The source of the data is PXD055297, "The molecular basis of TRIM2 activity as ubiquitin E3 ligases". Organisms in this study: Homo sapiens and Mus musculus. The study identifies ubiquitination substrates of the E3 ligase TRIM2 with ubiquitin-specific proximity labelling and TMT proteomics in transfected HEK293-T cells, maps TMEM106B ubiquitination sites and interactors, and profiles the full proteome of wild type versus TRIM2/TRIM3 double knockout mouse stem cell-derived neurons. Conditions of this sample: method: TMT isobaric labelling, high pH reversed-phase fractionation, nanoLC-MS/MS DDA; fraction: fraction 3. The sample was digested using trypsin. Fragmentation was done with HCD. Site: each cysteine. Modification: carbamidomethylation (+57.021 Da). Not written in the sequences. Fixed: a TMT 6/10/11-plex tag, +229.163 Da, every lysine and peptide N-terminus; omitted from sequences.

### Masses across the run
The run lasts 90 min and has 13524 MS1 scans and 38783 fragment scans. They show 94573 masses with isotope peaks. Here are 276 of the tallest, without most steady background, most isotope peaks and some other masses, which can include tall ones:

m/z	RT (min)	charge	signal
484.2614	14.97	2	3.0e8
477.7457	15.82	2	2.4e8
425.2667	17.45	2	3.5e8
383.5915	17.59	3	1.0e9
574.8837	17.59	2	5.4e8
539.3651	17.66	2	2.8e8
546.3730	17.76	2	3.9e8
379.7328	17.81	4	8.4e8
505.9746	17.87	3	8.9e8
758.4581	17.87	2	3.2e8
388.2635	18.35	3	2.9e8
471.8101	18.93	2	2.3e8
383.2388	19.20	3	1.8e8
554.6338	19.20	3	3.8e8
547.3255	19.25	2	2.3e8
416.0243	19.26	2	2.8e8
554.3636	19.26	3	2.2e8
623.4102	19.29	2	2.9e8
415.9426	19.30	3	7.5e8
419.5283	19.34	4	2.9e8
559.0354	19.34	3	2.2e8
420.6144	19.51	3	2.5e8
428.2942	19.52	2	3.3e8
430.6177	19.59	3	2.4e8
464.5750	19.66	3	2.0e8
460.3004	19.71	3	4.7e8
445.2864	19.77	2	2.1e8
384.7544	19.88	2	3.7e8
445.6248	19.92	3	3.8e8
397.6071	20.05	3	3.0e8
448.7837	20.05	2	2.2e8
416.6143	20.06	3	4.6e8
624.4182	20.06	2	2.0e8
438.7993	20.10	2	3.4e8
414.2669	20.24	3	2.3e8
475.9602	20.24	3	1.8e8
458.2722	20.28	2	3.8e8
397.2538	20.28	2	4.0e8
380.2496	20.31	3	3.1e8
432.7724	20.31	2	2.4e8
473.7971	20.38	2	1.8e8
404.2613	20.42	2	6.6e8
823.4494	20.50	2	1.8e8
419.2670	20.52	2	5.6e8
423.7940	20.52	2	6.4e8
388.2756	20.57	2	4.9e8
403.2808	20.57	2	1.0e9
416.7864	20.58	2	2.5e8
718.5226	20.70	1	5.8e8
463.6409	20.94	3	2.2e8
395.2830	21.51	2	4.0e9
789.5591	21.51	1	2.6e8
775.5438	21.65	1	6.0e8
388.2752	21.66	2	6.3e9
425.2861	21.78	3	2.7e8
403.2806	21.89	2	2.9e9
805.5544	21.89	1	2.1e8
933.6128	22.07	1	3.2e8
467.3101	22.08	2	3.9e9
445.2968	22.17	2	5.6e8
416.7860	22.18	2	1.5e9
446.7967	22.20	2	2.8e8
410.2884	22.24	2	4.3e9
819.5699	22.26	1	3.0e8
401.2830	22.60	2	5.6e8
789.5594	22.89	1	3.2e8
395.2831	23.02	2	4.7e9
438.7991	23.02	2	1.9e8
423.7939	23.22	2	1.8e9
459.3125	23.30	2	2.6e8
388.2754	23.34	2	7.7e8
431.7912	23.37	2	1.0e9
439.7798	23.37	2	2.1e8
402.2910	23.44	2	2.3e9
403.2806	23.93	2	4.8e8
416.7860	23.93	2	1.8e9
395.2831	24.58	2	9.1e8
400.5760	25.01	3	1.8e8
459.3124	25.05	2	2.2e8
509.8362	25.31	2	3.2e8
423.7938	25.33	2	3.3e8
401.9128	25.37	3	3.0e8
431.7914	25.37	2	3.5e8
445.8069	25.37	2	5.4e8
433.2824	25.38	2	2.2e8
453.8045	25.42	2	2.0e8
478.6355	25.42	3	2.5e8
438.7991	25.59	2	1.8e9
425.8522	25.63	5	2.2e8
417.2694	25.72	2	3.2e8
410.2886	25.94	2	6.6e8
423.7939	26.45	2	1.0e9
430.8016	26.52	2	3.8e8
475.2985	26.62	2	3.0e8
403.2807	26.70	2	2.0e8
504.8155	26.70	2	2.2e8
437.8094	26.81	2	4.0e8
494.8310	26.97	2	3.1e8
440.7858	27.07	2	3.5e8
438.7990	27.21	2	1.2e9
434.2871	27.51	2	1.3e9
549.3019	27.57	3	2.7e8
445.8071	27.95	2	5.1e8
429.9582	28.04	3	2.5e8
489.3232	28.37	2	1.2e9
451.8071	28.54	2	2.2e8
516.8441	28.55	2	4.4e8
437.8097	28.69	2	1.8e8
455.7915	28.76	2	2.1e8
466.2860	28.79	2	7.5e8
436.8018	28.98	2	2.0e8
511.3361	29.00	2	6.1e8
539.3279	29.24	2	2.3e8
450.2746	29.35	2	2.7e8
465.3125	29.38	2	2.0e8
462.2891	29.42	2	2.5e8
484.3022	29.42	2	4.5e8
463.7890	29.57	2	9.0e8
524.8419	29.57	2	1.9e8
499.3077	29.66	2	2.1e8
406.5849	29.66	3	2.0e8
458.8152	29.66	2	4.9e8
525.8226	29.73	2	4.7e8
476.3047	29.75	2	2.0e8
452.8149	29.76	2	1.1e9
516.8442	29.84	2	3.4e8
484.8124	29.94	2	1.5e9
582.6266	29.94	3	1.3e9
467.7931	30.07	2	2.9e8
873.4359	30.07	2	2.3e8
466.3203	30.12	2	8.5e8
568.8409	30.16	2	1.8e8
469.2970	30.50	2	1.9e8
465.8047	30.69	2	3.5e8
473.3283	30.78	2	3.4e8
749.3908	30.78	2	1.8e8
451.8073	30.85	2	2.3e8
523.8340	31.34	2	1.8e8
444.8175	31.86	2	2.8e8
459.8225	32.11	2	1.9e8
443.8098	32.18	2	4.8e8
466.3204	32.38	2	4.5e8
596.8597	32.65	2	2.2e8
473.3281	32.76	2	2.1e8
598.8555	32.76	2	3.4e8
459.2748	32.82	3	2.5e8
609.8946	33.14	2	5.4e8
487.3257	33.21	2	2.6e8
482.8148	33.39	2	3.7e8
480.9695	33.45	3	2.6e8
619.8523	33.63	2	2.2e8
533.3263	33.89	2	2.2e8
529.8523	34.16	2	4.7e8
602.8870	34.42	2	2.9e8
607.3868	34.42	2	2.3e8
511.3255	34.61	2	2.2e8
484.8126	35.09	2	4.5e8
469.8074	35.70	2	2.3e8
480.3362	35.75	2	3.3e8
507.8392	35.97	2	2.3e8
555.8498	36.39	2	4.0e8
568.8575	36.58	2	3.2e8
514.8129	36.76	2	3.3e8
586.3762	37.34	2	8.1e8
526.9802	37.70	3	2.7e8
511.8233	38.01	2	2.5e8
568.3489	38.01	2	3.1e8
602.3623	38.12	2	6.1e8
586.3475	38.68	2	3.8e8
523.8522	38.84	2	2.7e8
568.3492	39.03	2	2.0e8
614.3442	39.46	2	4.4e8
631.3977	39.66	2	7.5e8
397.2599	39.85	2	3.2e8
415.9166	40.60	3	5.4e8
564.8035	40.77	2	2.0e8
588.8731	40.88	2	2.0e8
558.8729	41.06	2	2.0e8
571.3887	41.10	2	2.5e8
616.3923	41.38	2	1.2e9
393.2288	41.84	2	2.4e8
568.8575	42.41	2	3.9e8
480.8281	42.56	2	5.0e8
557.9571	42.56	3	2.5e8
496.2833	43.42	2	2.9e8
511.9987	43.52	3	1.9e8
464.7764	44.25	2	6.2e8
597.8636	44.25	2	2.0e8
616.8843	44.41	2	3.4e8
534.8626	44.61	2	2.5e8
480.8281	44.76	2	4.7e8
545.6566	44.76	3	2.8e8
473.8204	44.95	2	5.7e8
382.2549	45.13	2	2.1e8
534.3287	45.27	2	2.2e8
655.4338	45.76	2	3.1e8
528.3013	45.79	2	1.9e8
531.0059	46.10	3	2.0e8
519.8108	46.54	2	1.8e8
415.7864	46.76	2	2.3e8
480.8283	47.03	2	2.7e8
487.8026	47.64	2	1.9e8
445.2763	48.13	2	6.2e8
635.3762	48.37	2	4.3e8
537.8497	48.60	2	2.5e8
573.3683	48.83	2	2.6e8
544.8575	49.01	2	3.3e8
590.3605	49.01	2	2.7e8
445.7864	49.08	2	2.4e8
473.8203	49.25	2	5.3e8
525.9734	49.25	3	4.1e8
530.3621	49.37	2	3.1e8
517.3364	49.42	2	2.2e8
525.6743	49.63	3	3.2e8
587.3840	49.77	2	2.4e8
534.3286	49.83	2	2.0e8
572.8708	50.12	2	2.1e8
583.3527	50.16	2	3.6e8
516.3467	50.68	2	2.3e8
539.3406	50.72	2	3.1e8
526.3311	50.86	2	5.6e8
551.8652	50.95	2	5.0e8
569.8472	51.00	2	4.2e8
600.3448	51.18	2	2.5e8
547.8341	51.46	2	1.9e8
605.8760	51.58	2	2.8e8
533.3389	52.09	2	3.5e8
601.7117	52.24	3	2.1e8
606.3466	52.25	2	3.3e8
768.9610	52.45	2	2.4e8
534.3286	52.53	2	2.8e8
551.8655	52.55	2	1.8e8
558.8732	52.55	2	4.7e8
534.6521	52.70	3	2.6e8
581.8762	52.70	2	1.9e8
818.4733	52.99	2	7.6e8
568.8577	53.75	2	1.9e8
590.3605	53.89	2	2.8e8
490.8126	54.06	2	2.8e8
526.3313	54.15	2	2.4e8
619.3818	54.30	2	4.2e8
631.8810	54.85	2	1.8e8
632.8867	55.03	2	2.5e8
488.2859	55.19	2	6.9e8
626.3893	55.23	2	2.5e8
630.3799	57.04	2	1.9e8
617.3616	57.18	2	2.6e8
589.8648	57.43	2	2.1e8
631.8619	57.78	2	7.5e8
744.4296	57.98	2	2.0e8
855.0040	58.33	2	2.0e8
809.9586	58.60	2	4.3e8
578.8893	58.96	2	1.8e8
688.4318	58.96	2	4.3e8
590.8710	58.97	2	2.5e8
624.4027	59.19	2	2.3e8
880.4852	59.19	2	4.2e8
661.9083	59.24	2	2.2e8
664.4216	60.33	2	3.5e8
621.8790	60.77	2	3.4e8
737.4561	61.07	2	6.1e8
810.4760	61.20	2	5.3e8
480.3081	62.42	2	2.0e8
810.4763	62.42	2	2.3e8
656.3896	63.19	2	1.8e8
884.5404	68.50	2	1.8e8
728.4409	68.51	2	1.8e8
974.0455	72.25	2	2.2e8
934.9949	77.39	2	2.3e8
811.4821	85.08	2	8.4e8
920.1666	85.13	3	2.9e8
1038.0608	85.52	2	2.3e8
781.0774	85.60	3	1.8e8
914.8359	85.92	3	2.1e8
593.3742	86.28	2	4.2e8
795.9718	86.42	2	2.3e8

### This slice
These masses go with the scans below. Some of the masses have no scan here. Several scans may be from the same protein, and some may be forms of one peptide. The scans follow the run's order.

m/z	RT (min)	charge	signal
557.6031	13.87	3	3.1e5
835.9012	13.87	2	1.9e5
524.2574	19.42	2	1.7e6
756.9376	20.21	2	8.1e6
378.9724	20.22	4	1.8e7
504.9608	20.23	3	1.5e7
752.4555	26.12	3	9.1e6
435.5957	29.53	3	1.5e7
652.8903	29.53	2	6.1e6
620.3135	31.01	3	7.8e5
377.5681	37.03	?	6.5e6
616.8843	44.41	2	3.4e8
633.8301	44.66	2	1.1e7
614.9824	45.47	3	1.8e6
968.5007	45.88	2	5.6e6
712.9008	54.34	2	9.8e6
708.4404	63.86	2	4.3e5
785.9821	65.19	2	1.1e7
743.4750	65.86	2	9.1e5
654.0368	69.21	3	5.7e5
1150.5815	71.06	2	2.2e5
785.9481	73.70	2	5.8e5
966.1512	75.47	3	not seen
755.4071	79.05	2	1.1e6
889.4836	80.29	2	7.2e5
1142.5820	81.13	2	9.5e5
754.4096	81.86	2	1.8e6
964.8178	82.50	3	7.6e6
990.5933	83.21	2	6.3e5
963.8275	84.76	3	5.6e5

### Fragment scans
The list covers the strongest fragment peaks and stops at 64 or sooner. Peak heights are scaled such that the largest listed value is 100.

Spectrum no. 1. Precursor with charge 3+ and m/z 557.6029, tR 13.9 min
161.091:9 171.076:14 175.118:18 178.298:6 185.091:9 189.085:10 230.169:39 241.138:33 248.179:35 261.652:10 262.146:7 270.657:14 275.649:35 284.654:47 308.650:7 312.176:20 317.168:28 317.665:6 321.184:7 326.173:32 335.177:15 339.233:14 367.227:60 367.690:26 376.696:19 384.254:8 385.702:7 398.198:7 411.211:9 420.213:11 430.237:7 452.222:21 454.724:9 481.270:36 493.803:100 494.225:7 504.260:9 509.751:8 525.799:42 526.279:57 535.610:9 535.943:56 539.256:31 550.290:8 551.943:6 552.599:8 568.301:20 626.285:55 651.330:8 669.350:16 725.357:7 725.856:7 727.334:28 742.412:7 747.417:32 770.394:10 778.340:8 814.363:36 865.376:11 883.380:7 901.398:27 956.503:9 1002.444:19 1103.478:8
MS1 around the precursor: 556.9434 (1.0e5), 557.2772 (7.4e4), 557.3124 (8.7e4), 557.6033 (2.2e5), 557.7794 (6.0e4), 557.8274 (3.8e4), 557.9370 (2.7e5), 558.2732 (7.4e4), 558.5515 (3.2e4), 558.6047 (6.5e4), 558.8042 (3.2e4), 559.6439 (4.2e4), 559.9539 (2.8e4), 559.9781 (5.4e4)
Labelled peaks: 161.09 ST-CO internal | 171.08 ST-H2O internal | 175.12 y1 | 189.09 ST internal | 230.17 cleaved tag | 241.14 b2^2+ | 275.65 b3-H2O^2+ | 284.65 b3^2+ | 326.17 b4-H2O^2+ | 335.18 b4^2+ | 339.23 a1 | 367.23 b1 | 376.70 b5-H2O^2+ | 385.70 b5^2+ | 420.21 b6-H2O^2+ | 452.22 y4 | 481.27 b2 | 539.26 y5 | 550.29 b3-H2O | 568.30 b3 | 626.29 y6 | 669.35 b4 | 727.33 y7 | 770.39 b5 | 814.36 y8 | 883.38 y9-H2O | 901.40 y9 | 1002.44 y10
Top candidate: HNSTTSSTSSGGYR
Chance of being right: 0.99

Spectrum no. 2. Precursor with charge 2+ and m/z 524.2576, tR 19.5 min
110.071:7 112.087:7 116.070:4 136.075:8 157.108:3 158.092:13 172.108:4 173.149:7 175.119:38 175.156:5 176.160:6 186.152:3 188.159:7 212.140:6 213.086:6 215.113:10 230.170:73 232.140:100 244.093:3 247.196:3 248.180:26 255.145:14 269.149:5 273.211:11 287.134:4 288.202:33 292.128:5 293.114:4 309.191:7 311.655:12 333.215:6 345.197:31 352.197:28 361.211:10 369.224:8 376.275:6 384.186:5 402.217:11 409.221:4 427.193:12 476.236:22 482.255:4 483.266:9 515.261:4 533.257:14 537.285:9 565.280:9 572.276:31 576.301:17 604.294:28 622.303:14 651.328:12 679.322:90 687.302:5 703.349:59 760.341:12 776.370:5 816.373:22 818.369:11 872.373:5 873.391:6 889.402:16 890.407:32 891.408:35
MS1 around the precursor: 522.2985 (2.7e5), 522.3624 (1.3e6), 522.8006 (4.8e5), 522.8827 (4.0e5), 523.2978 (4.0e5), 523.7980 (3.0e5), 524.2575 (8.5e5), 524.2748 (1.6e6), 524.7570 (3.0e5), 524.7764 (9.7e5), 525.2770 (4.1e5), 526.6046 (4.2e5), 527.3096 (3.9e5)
Labelled peaks: 112.09 imm(R-NH3) | 157.11 y1-H2O | 158.09 y1-NH3 | 175.12 y1 | 215.11 y2-NH3 | 230.17 cleaved tag | 232.14 y2 | 244.09 DGA internal | 333.22 a1 | 361.21 b1 | 427.19 y4-NH3 | 476.24 b2 | 515.26 y5 | 533.26 b3 | 572.28 y6 | 576.30 a4 | 604.29 b4 | 687.30 y7 | 816.37 b6 | 873.39 b7
Top candidate: MDGAPDGR
Chance of being right: 0.99
Further peaks fit a co-eluting peptide: DGYGGPPR (2+, m/z 524.27): 369.22 y3 | 402.22 b2 | 483.27 y5 | 565.28 b3 | 622.30 b4 | 679.32 b5 | 703.35 y7 | 776.37 b6

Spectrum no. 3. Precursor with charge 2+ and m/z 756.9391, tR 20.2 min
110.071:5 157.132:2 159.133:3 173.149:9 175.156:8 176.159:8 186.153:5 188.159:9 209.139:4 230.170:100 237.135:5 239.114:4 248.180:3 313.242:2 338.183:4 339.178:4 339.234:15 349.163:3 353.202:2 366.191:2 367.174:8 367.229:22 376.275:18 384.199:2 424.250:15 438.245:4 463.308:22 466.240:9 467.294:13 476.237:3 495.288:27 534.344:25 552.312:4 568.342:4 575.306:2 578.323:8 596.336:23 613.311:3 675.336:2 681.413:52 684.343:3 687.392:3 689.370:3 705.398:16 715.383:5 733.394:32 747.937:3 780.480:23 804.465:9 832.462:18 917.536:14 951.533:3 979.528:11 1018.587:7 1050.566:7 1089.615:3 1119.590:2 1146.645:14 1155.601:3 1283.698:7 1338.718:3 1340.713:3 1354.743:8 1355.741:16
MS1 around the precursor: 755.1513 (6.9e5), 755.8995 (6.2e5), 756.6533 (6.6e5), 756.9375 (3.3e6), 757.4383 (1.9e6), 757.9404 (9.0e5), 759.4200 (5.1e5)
Labelled peaks: 110.07 imm(H) | 209.14 HV-CO internal | 230.17 cleaved tag | 237.14 HV internal | 239.11 TH internal | 338.18 THV internal | 339.23 a1 | 367.17 GATH internal | 367.23 b1 | 376.28 y1 | 384.20 HVF internal | 424.25 b2 | 463.31 y2 | 467.29 a3 | 495.29 b3 | 534.34 y3 | 568.34 a4 | 578.32 b4-H2O | 596.34 b4 | 681.41 y4 | 705.40 a5 | 715.38 b5-H2O | 733.39 b5 | 747.94 prec-H2O^2+ | 780.48 y5 | 804.47 a6 | 832.46 b6 | 917.54 y6 | 951.53 a7 | 979.53 b7 | 1018.59 y7 | 1050.57 b8 | 1089.62 y8 | 1119.59 b9-H2O | 1146.65 y9
Top candidate: HGATHVFASK
Chance of being right: 0.99

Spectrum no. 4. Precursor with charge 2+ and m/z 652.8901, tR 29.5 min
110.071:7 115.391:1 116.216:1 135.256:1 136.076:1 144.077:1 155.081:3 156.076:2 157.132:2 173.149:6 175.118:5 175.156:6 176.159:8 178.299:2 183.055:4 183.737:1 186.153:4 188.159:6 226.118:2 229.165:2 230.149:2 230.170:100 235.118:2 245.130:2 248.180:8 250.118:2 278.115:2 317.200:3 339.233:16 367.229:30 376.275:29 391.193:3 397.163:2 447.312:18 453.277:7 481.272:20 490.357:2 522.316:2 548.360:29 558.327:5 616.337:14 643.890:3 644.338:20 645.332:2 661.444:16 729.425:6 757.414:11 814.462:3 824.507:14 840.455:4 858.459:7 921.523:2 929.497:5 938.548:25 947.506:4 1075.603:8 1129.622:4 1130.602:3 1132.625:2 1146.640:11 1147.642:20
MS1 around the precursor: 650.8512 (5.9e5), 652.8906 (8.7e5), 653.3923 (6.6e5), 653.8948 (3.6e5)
Labelled peaks: 110.07 imm(H) | 136.08 imm(Y) | 230.17 cleaved tag | 250.12 NY-CO internal | 278.12 NY internal | 339.23 a1 | 367.23 b1 | 376.28 y1 | 447.31 y2 | 453.28 a2 | 481.27 b2 | 548.36 y3 | 616.34 a3 | 643.89 prec-H2O^2+ | 644.34 b3 | 661.44 y4 | 729.43 a4 | 757.41 b4 | 824.51 y5 | 840.46 b5-H2O | 858.46 b5 | 921.52 y6-NH3 | 929.50 b6 | 938.55 y6
Top candidate: HNYLTAK
Chance of being right: 0.99

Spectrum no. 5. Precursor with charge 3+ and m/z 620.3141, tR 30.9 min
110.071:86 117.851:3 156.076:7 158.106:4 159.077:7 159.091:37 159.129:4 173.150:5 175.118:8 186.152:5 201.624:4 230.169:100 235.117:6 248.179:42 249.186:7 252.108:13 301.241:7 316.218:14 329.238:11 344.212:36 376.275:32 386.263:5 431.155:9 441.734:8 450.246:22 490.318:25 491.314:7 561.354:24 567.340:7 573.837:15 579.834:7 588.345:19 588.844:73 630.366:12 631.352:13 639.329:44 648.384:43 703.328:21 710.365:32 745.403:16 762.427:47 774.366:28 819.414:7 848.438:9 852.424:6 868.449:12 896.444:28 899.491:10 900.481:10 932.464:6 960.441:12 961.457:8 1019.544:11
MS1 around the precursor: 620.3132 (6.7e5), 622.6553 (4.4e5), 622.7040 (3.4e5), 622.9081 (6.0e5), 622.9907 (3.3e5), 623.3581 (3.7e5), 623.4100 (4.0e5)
Labelled peaks: 110.07 imm(H) | 159.08 SA internal | 159.09 imm(W) | 230.17 cleaved tag | 252.11 HN internal | 316.22 a1 | 344.21 b1 | 376.28 y1 | 431.16 PM[+15.9949]DA internal | 441.73 y6-NH3^2+ | 450.25 y6^2+ | 490.32 y2 | 561.35 y3 | 631.35 y4-NH3 | 639.33 b4-CH4SO | 648.38 y4 | 703.33 b4 | 710.37 b5-CH4SO | 745.40 y5-NH3 | 762.43 y5 | 774.37 b5 | 896.44 b6-CH4SO | 899.49 y6 | 960.44 b6
Top candidate: NPM[+15.9949]DAWHNSANK
Chance of being right: 0.99

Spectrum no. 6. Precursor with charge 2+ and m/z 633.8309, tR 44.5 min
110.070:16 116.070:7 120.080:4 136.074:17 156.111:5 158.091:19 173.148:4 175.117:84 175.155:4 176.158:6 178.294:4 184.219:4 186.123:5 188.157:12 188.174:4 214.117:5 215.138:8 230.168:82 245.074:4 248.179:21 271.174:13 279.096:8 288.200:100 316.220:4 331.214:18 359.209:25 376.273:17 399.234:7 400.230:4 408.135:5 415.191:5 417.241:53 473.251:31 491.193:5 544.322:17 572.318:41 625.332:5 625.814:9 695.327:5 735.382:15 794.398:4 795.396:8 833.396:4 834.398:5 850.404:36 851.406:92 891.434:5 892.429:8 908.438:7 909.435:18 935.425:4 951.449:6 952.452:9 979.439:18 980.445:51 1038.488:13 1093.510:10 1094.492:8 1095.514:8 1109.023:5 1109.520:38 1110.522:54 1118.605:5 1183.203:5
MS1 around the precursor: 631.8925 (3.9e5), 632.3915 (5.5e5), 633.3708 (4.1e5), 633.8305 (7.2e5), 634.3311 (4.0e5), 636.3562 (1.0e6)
Labelled peaks: 136.07 imm(Y) | 158.09 y1-NH3 | 175.12 y1 | 186.12 NV-CO internal | 214.12 NV internal | 230.17 cleaved tag | 245.07 DE internal | 271.17 y2-NH3 | 279.10 YD internal | 288.20 y2 | 331.21 a1 | 359.21 b1 | 399.23 y3-H2O | 408.14 YDE internal | 417.24 y3 | 473.25 b2 | 544.32 a3 | 572.32 b3 | 695.33 y5 | 735.38 b4 | 794.40 y6 | 850.40 b5 | 908.44 y7 | 951.45 a6 | 979.44 b6
Top candidate: ENVYDELR
Chance of being right: 0.99

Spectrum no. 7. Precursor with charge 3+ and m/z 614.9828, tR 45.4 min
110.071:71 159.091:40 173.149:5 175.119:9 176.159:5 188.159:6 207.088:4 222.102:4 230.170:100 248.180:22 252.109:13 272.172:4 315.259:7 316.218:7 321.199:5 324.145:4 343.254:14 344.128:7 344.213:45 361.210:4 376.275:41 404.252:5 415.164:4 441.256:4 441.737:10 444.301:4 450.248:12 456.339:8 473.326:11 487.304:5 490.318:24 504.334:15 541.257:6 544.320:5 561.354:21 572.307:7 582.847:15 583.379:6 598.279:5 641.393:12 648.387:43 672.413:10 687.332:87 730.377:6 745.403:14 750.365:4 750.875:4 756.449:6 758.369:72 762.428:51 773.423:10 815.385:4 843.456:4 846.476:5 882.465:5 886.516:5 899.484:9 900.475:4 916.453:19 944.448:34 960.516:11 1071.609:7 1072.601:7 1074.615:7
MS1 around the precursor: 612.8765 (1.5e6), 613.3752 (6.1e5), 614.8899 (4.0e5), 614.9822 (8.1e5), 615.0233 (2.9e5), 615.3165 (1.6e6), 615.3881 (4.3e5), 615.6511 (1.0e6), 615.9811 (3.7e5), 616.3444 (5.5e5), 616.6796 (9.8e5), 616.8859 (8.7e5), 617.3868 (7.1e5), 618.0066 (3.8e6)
Compared with scan 5, the neutral mass is about 15.99 Da lighter. Shared peaks include that scan's b1, y1, y2, y3, y4, y5, y6 and y6^2+. Moved by the same mass: scan 5's b4 to 687.33, b5 to 758.37, b6 to 944.45.
Labelled peaks: 110.07 imm(H) | 159.09 imm(W) | 230.17 cleaved tag | 252.11 HN internal | 316.22 a1 | 324.15 WH internal | 344.13 PMD internal | 344.21 b1 | 376.28 y1 | 415.16 PMDA internal | 441.74 y6-NH3^2+ | 450.25 y6^2+ | 490.32 y2 | 541.26 b7^2+ | 561.35 y3 | 572.31 b3 | 598.28 b8^2+ | 648.39 y4 | 687.33 b4 | 730.38 a5 | 745.40 y5-NH3 | 750.37 y11^2+ | 758.37 b5 | 762.43 y5 | 882.47 y6-NH3 | 899.48 y6 | 916.45 a6 | 944.45 b6
Top candidate: NPMDAWHNSANK
Chance of being right: 0.99

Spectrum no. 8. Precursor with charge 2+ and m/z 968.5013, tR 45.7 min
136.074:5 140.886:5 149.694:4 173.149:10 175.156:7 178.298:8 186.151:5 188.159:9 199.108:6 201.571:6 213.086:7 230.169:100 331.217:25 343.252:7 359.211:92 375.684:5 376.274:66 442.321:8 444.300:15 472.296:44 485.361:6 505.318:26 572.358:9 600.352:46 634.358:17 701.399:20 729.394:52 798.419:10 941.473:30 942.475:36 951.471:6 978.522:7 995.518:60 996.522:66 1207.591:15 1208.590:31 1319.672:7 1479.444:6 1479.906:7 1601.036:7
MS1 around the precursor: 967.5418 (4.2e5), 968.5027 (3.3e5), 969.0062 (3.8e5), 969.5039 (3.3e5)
Labelled peaks: 136.07 imm(Y) | 199.11 PT internal | 213.09 PD internal | 230.17 cleaved tag | 331.22 a1 | 359.21 b1 | 376.27 y1 | 444.30 a2 | 472.30 b2 | 505.32 y2 | 572.36 a3 | 600.35 b3 | 634.36 y3 | 701.40 a4 | 729.39 b4 | 941.47 b6 | 942.48 b6 M+1 | 995.52 y6 | 996.52 y6 M+1 | 1207.59 y8
Top candidate: EIQEPDPTYEEK
Chance of being right: 0.99

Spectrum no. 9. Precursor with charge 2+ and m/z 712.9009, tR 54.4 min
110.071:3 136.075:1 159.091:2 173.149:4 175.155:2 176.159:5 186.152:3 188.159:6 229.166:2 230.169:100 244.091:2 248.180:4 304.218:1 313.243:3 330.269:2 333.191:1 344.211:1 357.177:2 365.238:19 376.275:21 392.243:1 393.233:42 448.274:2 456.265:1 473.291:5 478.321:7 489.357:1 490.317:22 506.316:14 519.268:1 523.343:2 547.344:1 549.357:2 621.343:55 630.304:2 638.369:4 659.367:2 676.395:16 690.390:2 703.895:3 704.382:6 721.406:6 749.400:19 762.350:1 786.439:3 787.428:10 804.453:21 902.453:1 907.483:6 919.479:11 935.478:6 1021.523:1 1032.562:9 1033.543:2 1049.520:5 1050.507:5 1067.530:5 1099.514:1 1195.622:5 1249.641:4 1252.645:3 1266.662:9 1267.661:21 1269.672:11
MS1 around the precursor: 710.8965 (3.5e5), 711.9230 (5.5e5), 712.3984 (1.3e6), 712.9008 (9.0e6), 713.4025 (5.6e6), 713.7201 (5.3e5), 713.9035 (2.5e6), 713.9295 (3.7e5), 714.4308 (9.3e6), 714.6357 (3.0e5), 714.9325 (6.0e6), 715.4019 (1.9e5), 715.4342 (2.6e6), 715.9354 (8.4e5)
Labelled peaks: 136.08 imm(Y) | 159.09 imm(W) | 230.17 cleaved tag | 244.09 DQ internal | 357.18 IDQ internal | 365.24 a1 | 376.28 y1 | 393.23 b1 | 473.29 y2-NH3 | 478.32 a2 | 490.32 y2 | 506.32 b2 | 621.34 b3 | 659.37 y3-NH3 | 676.40 y3 | 703.90 prec-H2O^2+ | 704.38 prec-NH3^2+ | 721.41 a4 | 749.40 b4 | 786.44 y4-H2O | 787.43 y4-NH3 | 804.45 y4 | 902.45 y5-NH3 | 907.48 a5 | 919.48 y5 | 935.48 b5 | 1021.52 a6 | 1032.56 y6 | 1049.52 b6
Top candidate: YIDQWNK
Chance of being right: 0.99

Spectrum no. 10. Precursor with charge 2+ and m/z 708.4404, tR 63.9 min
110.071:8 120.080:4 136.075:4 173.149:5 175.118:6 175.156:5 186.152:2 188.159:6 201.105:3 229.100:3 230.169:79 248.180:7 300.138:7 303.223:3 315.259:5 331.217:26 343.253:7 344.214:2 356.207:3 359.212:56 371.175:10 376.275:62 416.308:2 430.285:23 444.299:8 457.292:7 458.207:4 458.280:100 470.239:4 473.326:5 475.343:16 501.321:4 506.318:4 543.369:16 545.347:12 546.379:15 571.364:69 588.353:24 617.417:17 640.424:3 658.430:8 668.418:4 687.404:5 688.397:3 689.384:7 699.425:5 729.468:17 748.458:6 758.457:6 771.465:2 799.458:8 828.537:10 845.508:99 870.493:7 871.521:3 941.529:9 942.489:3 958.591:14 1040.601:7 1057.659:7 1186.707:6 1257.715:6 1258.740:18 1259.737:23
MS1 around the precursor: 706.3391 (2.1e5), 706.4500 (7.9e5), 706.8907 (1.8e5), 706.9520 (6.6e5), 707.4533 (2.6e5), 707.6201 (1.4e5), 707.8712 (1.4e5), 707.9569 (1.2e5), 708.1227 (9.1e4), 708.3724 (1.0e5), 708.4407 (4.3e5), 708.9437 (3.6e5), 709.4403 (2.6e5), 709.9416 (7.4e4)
Labelled peaks: 201.11 PM-CO internal | 229.10 PM internal | 230.17 cleaved tag | 300.14 PMA internal | 331.22 a1 | 359.21 b1 | 371.18 PMAA internal | 376.28 y1 | 430.29 a2 | 458.28 b2 | 470.24 PMAAV internal | 475.34 y2 | 543.37 a3 | 546.38 y3 | 571.36 b3 | 617.42 y4 | 640.42 a4 | 668.42 b4 | 699.43 prec-H2O^2+ | 748.46 y5 | 771.47 a5 | 799.46 b5 | 845.51 y6 | 870.49 b6 | 941.53 b7 | 958.59 y7 | 1040.60 b8 | 1057.66 y8
Top candidate: EVIPMAAVK
Chance of being right: 0.99
Further peaks fit a co-eluting peptide: TITIAVPDK (2+, m/z 708.45): 444.30 b2 | 545.35 b3 | 588.35 y3 | 658.43 b4 | 729.47 b5 | 758.46 y5 | 828.54 b6

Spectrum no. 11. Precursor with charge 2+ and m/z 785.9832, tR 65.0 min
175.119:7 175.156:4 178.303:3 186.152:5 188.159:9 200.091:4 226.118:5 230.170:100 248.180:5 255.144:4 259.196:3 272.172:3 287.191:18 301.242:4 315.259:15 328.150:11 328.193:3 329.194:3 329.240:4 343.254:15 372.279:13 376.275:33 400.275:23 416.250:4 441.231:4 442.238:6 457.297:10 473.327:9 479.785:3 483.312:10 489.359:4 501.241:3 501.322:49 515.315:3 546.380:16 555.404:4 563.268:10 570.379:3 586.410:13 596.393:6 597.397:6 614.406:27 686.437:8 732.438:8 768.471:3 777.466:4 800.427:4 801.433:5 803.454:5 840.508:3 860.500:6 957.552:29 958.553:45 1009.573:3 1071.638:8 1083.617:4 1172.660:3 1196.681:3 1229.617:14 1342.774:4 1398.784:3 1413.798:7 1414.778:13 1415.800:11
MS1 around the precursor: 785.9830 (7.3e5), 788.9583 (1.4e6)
Labelled peaks: 226.12 PGA internal | 230.17 cleaved tag | 259.20 a1 | 287.19 b1 | 372.28 a2 | 376.28 y1 | 400.28 b2 | 473.33 a3 | 483.31 b3-H2O | 489.36 y2 | 501.32 b3 | 546.38 y3 | 586.41 a4 | 596.39 b4-H2O | 614.41 b4 | 732.44 y5 | 777.47 prec-NH3^2+ | 860.50 y7 | 957.55 y8
Top candidate: GLTLPGAGEGIK
Chance of being right: 0.99

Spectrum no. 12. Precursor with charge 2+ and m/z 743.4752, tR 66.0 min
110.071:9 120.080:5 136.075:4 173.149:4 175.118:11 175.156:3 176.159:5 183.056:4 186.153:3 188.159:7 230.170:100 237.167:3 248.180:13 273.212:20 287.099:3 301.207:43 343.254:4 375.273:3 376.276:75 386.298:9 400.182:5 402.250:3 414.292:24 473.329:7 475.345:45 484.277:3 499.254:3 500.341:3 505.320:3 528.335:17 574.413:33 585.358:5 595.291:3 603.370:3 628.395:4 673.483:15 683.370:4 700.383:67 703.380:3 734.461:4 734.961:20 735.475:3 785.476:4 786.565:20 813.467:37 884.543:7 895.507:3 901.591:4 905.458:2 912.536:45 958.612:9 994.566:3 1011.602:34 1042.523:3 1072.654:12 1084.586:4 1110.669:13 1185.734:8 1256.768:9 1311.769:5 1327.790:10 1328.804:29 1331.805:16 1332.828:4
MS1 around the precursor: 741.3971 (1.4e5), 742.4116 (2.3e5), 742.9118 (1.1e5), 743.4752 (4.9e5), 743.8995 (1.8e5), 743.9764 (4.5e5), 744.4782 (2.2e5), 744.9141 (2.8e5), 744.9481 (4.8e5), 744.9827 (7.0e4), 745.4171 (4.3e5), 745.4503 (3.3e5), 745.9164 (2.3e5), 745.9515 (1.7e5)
Labelled peaks: 230.17 cleaved tag | 273.21 a1 | 287.10 NGD internal | 301.21 b1 | 376.28 y1 | 386.30 a2 | 400.18 LNGD internal | 414.29 b2 | 475.35 y2 | 500.34 a3 | 528.34 b3 | 574.41 y3 | 585.36 b4 | 673.48 y4 | 700.38 b5 | 734.96 prec-NH3^2+ | 785.48 a6 | 786.57 y5 | 813.47 b6 | 884.54 a7 | 895.51 b7-NH3 | 901.59 y6 | 912.54 b7 | 958.61 y7 | 1011.60 b8 | 1072.65 y8 | 1110.67 b9 | 1185.73 y9
Top candidate: ALNGDLVVVK
Chance of being right: 0.99

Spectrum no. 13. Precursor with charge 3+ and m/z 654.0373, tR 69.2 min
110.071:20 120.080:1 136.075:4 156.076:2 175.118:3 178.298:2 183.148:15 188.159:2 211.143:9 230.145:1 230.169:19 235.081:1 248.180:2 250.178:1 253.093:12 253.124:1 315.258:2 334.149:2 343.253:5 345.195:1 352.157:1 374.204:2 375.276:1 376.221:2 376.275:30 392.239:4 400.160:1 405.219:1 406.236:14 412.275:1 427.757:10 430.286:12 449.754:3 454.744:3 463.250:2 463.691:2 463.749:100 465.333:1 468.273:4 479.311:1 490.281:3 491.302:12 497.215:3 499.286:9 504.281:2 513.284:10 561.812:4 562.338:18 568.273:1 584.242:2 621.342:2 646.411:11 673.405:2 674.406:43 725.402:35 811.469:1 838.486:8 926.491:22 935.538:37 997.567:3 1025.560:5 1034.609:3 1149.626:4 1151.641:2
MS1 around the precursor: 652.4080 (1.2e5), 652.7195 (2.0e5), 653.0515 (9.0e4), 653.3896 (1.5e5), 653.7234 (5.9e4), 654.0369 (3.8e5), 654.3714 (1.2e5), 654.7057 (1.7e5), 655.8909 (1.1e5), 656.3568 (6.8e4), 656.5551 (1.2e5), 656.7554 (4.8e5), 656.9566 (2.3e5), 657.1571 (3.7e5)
Labelled peaks: 110.07 imm(H) | 120.08 imm(F) | 136.08 imm(Y) | 183.15 PI-CO internal | 211.14 PI internal | 230.17 cleaved tag | 253.09 HD internal | 315.26 a1 | 343.25 b1 | 374.20 PIY internal | 376.28 y1 | 400.16 FHD internal | 406.24 b5^2+ | 412.28 b2-H2O | 430.29 b2 | 454.74 b6-H2O^2+ | 463.75 b6^2+ | 468.27 y6^2+ | 491.30 y2 | 497.22 PFHD internal | 504.28 b7-H2O^2+ | 513.28 b7^2+ | 561.81 b8^2+ | 562.34 y3 | 646.41 a4 | 674.41 b4 | 725.40 y4 | 811.47 b5 | 838.49 y5 | 926.49 b6 | 935.54 y6 | 997.57 a7 | 1025.56 b7 | 1034.61 y7 | 1149.63 y8
Top candidate: ISPFHDVPIYADK
Chance of being right: 0.99

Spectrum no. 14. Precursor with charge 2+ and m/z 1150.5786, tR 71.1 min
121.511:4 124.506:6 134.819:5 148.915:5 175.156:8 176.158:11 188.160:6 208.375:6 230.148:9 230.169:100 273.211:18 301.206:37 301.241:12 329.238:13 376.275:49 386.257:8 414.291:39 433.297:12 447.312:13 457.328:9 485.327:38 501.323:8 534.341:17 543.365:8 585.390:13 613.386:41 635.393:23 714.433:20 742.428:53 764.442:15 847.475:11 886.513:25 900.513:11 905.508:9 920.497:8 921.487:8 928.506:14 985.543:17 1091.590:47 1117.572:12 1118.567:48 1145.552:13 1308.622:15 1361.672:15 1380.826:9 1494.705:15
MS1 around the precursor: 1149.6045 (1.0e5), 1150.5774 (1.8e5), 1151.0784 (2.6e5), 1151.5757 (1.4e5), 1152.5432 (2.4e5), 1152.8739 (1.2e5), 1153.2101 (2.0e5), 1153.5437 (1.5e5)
Labelled peaks: 230.17 cleaved tag | 273.21 a1 | 301.21 b1 | 376.28 y1 | 414.29 b2 | 447.31 y2 | 457.33 a3 | 485.33 b3 | 534.34 y3 | 585.39 a4 | 613.39 b4 | 635.39 y4 | 714.43 a5 | 742.43 b5 | 847.48 y6-CH4SO | 900.51 a6 | 928.51 b6 | 1091.59 y8-CH4SO | 1118.57 prec-CH4SO^2+ | 1145.55 b8
Top candidate: ALAQEWGCPFM[+15.9949]ETSAK
Chance of being right: 0.99

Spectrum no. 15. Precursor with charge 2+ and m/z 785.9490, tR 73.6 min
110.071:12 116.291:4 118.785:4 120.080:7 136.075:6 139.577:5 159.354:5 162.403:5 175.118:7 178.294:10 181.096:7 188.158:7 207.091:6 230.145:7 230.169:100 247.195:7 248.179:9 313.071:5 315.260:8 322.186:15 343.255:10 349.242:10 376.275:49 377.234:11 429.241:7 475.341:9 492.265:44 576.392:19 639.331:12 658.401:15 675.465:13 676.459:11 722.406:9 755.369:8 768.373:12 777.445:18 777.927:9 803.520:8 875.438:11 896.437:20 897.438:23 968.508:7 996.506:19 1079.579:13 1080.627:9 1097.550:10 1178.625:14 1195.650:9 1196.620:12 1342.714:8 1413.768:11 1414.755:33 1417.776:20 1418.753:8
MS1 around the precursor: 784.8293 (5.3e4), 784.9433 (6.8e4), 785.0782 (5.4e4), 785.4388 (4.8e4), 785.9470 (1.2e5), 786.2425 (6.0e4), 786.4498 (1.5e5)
Labelled peaks: 120.08 imm(F) | 230.17 cleaved tag | 349.24 a1 | 376.28 y1 | 377.23 b1 | 475.34 y2 | 492.27 b2 | 576.39 y3 | 639.33 b3 | 675.47 y4 | 768.37 b4 | 777.45 prec-NH3^2+ | 803.52 y5 | 896.44 b5
Top candidate: FDFEQVTVK
Chance of being right: 0.99

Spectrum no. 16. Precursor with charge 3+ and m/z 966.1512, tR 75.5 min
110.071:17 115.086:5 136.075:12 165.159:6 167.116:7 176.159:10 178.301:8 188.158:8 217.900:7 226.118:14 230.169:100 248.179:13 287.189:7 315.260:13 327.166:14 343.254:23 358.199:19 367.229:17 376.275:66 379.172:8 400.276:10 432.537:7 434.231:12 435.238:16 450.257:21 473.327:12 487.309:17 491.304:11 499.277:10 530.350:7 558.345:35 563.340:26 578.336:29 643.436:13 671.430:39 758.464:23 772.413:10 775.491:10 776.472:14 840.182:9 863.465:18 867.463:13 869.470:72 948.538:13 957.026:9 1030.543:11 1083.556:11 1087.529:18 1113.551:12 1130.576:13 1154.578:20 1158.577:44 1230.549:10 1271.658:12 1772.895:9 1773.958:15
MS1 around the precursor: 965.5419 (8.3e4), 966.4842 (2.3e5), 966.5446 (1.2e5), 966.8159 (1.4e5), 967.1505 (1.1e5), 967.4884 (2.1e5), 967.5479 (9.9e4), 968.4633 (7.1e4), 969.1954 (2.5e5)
Labelled peaks: 110.07 imm(H) | 136.08 imm(Y) | 226.12 PQ internal | 230.17 cleaved tag | 287.19 b1 | 327.17 PQT internal | 358.20 y4^2+ | 376.28 y1 | 379.17 PGHS internal | 435.24 y6^2+ | 450.26 b2 | 491.30 y2 | 563.34 b3 | 578.34 y3 | 772.41 y5 | 867.46 b5 | 869.47 y6 | 1087.53 b7 | 1113.55 y8 | 1130.58 a8 | 1158.58 b8 | 1271.66 b9
Top candidate: GYIW[+3.9949]NYGAIPQTWEDPGHSDK
Chance of being right: 0.85
Also possible: another sequence or form (confidence 0.15)

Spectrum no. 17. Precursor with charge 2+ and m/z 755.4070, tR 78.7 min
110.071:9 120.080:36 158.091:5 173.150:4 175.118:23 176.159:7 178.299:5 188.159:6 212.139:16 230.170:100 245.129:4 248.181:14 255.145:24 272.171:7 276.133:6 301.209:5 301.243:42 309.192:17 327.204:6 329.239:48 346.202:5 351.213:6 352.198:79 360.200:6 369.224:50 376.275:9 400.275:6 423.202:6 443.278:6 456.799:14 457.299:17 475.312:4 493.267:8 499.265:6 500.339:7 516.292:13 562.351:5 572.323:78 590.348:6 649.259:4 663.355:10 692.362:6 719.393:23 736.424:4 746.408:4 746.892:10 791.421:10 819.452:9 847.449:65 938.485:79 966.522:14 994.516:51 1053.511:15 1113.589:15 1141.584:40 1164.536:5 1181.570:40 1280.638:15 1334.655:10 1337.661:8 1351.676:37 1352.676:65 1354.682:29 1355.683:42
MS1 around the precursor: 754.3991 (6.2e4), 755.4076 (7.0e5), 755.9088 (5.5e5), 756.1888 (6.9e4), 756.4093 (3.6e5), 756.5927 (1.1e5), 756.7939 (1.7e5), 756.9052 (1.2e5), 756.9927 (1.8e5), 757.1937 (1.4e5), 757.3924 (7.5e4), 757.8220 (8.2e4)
Labelled peaks: 120.08 imm(F) | 158.09 y1-NH3 | 175.12 y1 | 230.17 cleaved tag | 245.13 FP internal | 255.15 y2-NH3 | 272.17 y2 | 276.13 FQ internal | 301.24 a1 | 329.24 b1 | 351.21 y3-H2O | 352.20 y3-NH3 | 369.22 y3 | 423.20 FQF internal | 457.30 b2 | 499.27 y4-NH3 | 516.29 y4 | 572.32 b3 | 663.36 y5 | 719.39 b4 | 746.89 prec-NH3^2+ | 791.42 y6 | 819.45 a5 | 847.45 b5 | 938.49 y7 | 966.52 a6 | 994.52 b6 | 1053.51 y8 | 1113.59 a7 | 1141.58 b7 | 1164.54 y9-NH3 | 1181.57 y9
Top candidate: VQDFQFFPPR
Chance of being right: 0.99

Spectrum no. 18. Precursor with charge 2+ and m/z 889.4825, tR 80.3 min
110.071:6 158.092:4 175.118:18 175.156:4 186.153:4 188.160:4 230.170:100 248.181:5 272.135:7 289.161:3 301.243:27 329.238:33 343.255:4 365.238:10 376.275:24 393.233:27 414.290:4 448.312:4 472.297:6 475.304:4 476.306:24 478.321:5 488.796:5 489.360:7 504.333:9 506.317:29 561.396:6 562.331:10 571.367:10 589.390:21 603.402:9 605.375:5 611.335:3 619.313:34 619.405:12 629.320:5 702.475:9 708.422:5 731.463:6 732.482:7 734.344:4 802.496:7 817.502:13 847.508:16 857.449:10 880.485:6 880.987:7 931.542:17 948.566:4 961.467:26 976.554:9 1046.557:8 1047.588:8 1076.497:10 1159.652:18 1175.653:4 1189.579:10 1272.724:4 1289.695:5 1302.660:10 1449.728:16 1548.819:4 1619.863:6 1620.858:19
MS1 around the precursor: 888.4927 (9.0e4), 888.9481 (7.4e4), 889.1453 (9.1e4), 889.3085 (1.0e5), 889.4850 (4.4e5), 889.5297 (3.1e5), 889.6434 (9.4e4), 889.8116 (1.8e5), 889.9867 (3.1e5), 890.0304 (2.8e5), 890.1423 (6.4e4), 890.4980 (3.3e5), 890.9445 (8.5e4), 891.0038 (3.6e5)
Labelled peaks: 158.09 y1-NH3 | 175.12 y1 | 230.17 cleaved tag | 272.14 y2-NH3 | 289.16 y2 | 301.24 a1 | 329.24 b1 | 448.31 a2 | 476.31 b2 | 561.40 a3 | 589.39 b3 | 619.31 y6 | 702.48 b4 | 734.34 y7 | 817.50 b5 | 880.49 prec-H2O^2+ | 880.99 prec-H2O^2+ M+1 | 931.54 b6 | 961.47 y9 | 1076.50 y10 | 1159.65 b8 | 1189.58 y11 | 1302.66 y12 | 1449.73 y13
Top candidate: VFLIDNLDTSAANR
Chance of being right: 0.99
Further peaks fit a co-eluting peptide: YLILDEAQNIK (2+, m/z 889.53): 376.28 y1 | 489.36 y2 | 506.32 b2 | 603.40 y3 | 731.46 y4 | 732.48 b4 | 802.50 y5 | 847.51 b5 | 976.55 b6 | 1047.59 b7 | 1175.65 b8 | 1289.70 b9

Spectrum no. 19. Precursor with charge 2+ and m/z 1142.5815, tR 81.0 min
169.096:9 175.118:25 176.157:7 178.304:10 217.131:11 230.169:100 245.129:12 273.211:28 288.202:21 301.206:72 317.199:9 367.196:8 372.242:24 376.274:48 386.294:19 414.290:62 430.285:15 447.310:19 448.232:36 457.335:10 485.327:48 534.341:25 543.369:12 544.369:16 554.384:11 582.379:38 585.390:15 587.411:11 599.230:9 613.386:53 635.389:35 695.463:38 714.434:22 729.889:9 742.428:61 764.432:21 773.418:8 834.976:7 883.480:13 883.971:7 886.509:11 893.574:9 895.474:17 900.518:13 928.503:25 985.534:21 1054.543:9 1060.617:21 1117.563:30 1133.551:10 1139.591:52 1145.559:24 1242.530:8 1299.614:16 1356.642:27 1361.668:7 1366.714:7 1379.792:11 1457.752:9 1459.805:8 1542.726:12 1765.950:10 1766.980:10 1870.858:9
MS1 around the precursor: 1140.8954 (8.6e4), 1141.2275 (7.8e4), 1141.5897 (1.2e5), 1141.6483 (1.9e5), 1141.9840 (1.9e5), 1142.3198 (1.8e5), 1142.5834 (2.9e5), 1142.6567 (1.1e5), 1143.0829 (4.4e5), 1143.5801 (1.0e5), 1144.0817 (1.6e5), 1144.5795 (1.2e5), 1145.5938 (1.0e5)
Against scan 14, the neutral mass is about 15.99 Da lighter. The peaks in common include that scan's b4, b5, b6, b8, y1, y2, y3 and y4.
Labelled peaks: 217.13 PF-CO internal | 230.17 cleaved tag | 245.13 PF internal | 273.21 a1 | 301.21 b1 | 376.27 y1 | 386.29 a2 | 414.29 b2 | 430.29 y2-NH3 | 447.31 y2 | 457.34 a3 | 485.33 b3 | 534.34 y3 | 585.39 a4 | 613.39 b4 | 635.39 y4 | 714.43 a5 | 742.43 b5 | 764.43 y5 | 895.47 y6 | 928.50 b6 | 985.53 b7 | 1117.56 a8 | 1139.59 y8 | 1145.56 b8 | 1299.61 y9 | 1356.64 y10 | 1542.73 y11 | 1870.86 y14
Top candidate: ALAQEWGCPFMETSAK
Chance of being right: 0.99

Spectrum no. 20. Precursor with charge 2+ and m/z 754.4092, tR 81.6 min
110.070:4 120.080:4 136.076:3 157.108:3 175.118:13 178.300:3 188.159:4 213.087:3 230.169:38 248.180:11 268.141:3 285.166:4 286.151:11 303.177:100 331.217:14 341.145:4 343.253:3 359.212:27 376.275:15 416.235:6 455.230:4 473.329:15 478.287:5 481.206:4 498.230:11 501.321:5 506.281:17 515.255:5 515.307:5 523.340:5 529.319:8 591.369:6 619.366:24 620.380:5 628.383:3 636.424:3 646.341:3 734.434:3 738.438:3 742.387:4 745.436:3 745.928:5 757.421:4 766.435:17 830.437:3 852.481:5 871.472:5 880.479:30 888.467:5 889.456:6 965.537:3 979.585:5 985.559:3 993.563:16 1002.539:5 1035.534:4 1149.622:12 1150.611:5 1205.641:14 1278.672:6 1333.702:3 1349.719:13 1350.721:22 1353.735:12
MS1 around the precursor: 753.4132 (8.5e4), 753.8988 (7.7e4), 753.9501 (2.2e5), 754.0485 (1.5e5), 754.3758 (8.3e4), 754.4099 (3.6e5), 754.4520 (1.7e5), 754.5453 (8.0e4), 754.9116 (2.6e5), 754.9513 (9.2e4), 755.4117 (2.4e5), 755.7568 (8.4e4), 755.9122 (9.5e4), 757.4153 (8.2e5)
Labelled peaks: 120.08 imm(F) | 157.11 y1-H2O | 175.12 y1 | 213.09 PD internal | 230.17 cleaved tag | 285.17 y2-H2O | 286.15 y2-NH3 | 303.18 y2 | 331.22 a1 | 341.15 PDQ internal | 359.21 b1 | 478.29 a2 | 498.23 y4-NH3 | 506.28 b2 | 515.26 y4 | 591.37 a3 | 619.37 b3 | 738.44 a4 | 742.39 y6 | 766.44 b4 | 852.48 a5 | 880.48 b5 | 889.46 y7 | 993.56 b6 | 1002.54 y8 | 1205.64 b8 | 1333.70 b9
Top candidate: EFLFNLPDQR
Chance of being right: 0.99

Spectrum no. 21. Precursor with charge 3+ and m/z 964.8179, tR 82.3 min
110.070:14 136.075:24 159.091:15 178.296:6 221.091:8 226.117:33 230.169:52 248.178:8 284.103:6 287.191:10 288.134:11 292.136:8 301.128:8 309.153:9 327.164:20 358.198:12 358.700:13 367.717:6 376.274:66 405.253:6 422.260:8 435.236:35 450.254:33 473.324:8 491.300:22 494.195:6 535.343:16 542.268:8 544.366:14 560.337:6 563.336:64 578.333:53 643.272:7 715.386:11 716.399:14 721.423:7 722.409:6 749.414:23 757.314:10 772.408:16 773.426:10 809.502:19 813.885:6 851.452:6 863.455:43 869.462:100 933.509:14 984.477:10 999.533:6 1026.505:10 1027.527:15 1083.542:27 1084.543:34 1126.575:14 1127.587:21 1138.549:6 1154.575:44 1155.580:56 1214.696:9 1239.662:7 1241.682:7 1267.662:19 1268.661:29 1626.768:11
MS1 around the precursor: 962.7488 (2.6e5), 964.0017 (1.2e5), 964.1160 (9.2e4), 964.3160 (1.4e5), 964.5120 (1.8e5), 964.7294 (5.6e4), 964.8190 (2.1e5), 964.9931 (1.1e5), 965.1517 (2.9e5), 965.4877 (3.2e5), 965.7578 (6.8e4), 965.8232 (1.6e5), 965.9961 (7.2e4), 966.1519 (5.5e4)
Relative to scan 16, this peptide measures about 4.00 Da lighter. Shared peaks include scan 16's b3, y1, y2, y3, y4^2+, y5, y6 and y6^2+. Moved by the same mass: scan 16's b5 to 863.46, b7 to 1083.54, b8 to 1154.58, b9 to 1267.66.
Labelled peaks: 110.07 imm(H) | 136.08 imm(Y) | 159.09 imm(W) | 221.09 YG internal | 226.12 PQ internal | 230.17 cleaved tag | 287.19 b1 | 288.13 TW internal | 301.13 WN internal | 309.15 PQT-H2O internal | 327.16 PQT internal | 358.20 y4^2+ | 376.27 y1 | 422.26 a2 | 435.24 y6^2+ | 450.25 b2 | 491.30 y2 | 494.20 PGHSD internal | 535.34 a3 | 563.34 b3 | 578.33 y3 | 715.39 y4 | 721.42 a4 | 749.41 b4 | 757.31 PQTWED internal | 772.41 y5 | 851.45 y6-H2O | 863.46 b5 | 869.46 y6 | 984.48 y7 | 1083.54 b7 | 1084.54 b7 M+1 | 1126.58 a8 | 1154.58 b8 | 1155.58 b8 M+1 | 1239.66 a9 | 1267.66 b9
Top candidate: GYIWNYGAIPQTWEDPGHSDK
Chance of being right: 0.99

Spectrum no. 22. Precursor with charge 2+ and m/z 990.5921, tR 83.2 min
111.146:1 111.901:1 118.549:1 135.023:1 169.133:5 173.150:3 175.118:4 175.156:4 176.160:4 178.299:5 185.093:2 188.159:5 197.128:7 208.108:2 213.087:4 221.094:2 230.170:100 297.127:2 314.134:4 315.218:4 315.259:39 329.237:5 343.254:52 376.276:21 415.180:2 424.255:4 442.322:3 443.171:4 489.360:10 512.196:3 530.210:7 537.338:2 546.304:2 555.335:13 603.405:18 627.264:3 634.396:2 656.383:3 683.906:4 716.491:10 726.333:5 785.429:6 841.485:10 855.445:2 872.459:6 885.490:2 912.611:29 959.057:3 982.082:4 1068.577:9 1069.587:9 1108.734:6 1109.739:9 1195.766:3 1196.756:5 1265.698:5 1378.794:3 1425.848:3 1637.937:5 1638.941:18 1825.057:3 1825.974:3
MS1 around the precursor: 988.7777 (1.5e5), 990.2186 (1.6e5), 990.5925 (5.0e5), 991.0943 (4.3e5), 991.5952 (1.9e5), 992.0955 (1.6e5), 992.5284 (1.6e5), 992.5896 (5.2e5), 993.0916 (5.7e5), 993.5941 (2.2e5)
Labelled peaks: 169.13 PV-CO internal | 185.09 SP internal | 197.13 PV internal | 213.09 PD internal | 230.17 cleaved tag | 314.13 PDT internal | 315.26 a1 | 343.25 b1 | 376.28 y1 | 424.26 PVIN internal | 489.36 y2 | 530.21 PDTES internal | 537.34 PVINL internal | 555.34 b3 | 603.41 y3 | 627.26 PDTESP internal | 656.38 b4 | 716.49 y4 | 785.43 b5 | 872.46 b6 | 912.61 y6 | 982.08 prec-NH3^2+ | 1068.58 b8 | 1069.59 b8 M+1 | 1108.73 y8 | 1195.77 y9 | 1425.85 y11 | 1637.94 y13
Top candidate: IPDTESPVPVINLK
Chance of being right: 0.99

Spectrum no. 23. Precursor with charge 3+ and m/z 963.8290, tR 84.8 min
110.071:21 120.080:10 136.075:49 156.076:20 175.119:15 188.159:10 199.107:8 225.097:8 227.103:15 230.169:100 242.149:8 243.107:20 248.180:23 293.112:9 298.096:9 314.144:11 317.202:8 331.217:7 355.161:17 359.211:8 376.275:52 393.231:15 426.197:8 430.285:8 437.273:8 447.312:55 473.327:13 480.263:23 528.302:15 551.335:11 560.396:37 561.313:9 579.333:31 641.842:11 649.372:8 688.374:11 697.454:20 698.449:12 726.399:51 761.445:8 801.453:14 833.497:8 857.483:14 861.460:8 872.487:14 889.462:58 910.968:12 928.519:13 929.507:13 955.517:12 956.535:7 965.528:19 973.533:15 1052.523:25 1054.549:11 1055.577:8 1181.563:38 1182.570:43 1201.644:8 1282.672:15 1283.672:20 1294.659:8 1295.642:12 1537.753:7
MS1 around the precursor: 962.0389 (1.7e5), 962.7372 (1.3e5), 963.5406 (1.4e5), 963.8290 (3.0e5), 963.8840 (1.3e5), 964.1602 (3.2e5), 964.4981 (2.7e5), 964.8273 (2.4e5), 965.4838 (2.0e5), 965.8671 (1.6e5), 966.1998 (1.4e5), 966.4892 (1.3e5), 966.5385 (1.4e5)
Labelled peaks: 110.07 imm(H) | 120.08 imm(F) | 136.08 imm(Y) | 199.11 PE-CO internal | 227.10 PE internal | 230.17 cleaved tag | 242.15 IQ internal | 243.11 QN internal | 293.11 YE internal | 298.10 CH internal | 314.14 QNA internal | 355.16 PEQ internal | 376.28 y1 | 393.23 b1 | 426.20 APEQ internal | 430.29 y2-NH3 | 447.31 y2 | 480.26 b2 | 551.34 a3 | 560.40 y3 | 579.33 b3 | 641.84 y9^2+ | 697.45 y4 | 726.40 b4 | 857.48 y5 | 889.46 b5 | 928.52 y6 | 1052.52 b6 | 1181.56 b7 | 1182.57 b7 M+1 | 1282.67 y9 | 1283.67 y9 M+1 | 1294.66 b8
Top candidate: YSVFYYEIQNAPEQACHLAK
Chance of being right: 0.99

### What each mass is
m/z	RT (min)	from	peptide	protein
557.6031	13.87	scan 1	HNSTTSSTSSGGYR	Abi1
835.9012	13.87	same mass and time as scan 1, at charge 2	HNSTTSSTSSGGYR	Abi1
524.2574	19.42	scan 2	MDGAPDGR	Smarca5
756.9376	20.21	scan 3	HGATHVFASK	Smarca5 (or a close relative)
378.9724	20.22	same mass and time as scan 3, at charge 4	HGATHVFASK	Smarca5 (or a close relative)
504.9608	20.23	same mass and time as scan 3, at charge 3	HGATHVFASK	Smarca5 (or a close relative)
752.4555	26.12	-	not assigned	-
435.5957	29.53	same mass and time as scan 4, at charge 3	HNYLTAK	Atad2b
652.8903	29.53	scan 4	HNYLTAK	Atad2b
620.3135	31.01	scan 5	NPM[+15.9949]DAWHNSANK	Atad2b
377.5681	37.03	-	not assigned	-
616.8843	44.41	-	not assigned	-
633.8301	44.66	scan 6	ENVYDELR	Smarca5
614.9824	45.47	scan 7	NPMDAWHNSANK	Atad2b
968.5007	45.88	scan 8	EIQEPDPTYEEK	Smarca5
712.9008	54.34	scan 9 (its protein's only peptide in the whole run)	YIDQWNK	Mapk9 (or a close relative) (rests on one peptide)
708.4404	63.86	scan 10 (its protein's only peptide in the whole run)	EVIPMAAVK	Bcl2l1 (rests on one peptide)
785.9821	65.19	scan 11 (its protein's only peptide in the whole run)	GLTLPGAGEGIK	Slc6a6 (rests on one peptide)
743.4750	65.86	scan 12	ALNGDLVVVK	Dis3l2
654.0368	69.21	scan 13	ISPFHDVPIYADK	Ppa1
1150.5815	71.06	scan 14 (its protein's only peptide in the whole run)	ALAQEWGCPFM[+15.9949]ETSAK	Rap2c (rests on one peptide)
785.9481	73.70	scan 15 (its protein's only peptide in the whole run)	FDFEQVTVK	Dgcr8 (rests on one peptide)
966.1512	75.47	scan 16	GYIW[+3.9949]NYGAIPQTWEDPGHSDK	Ppa1
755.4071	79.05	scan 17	VQDFQFFPPR	Smarca5 (or a close relative)
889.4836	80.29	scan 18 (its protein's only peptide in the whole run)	VFLIDNLDTSAANR	Fam20b (rests on one peptide)
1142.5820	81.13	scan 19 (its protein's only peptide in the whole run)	ALAQEWGCPFMETSAK	Rap2c (rests on one peptide)
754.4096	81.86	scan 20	EFLFNLPDQR	Atad2b
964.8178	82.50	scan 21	GYIWNYGAIPQTWEDPGHSDK	Ppa1
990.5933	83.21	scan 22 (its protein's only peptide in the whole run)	IPDTESPVPVINLK	Chd9 (rests on one peptide)
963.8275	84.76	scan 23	YSVFYYEIQNAPEQACHLAK	Ywhag

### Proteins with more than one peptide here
- Scans 2, 3, 6, 8 and 17: 5 peptides of SWI/SNF-related matrix-associated actin-dependent regulator of chromatin subfamily A member 5 (Smarca5, Q91ZW3). These scans cover residues 71-82, 655-664, 770-779, 966-973 and 1036-1043 of its 1051 residues. 2 of the peptides could also come from a close relative.
- Scans 4, 5, 7 and 20: 3 peptides of ATPase family, AAA domain containing 2B (Atad2b, E9Q166). These scans cover residues 566-575, 1017-1023 and 1120-1131 of its 1460 residues.
- Scans 13, 16 and 21: 2 peptides of Inorganic pyrophosphatase (Ppa1, Q9D819). These scans cover residues 29-41 and 89-109 of its 289 residues.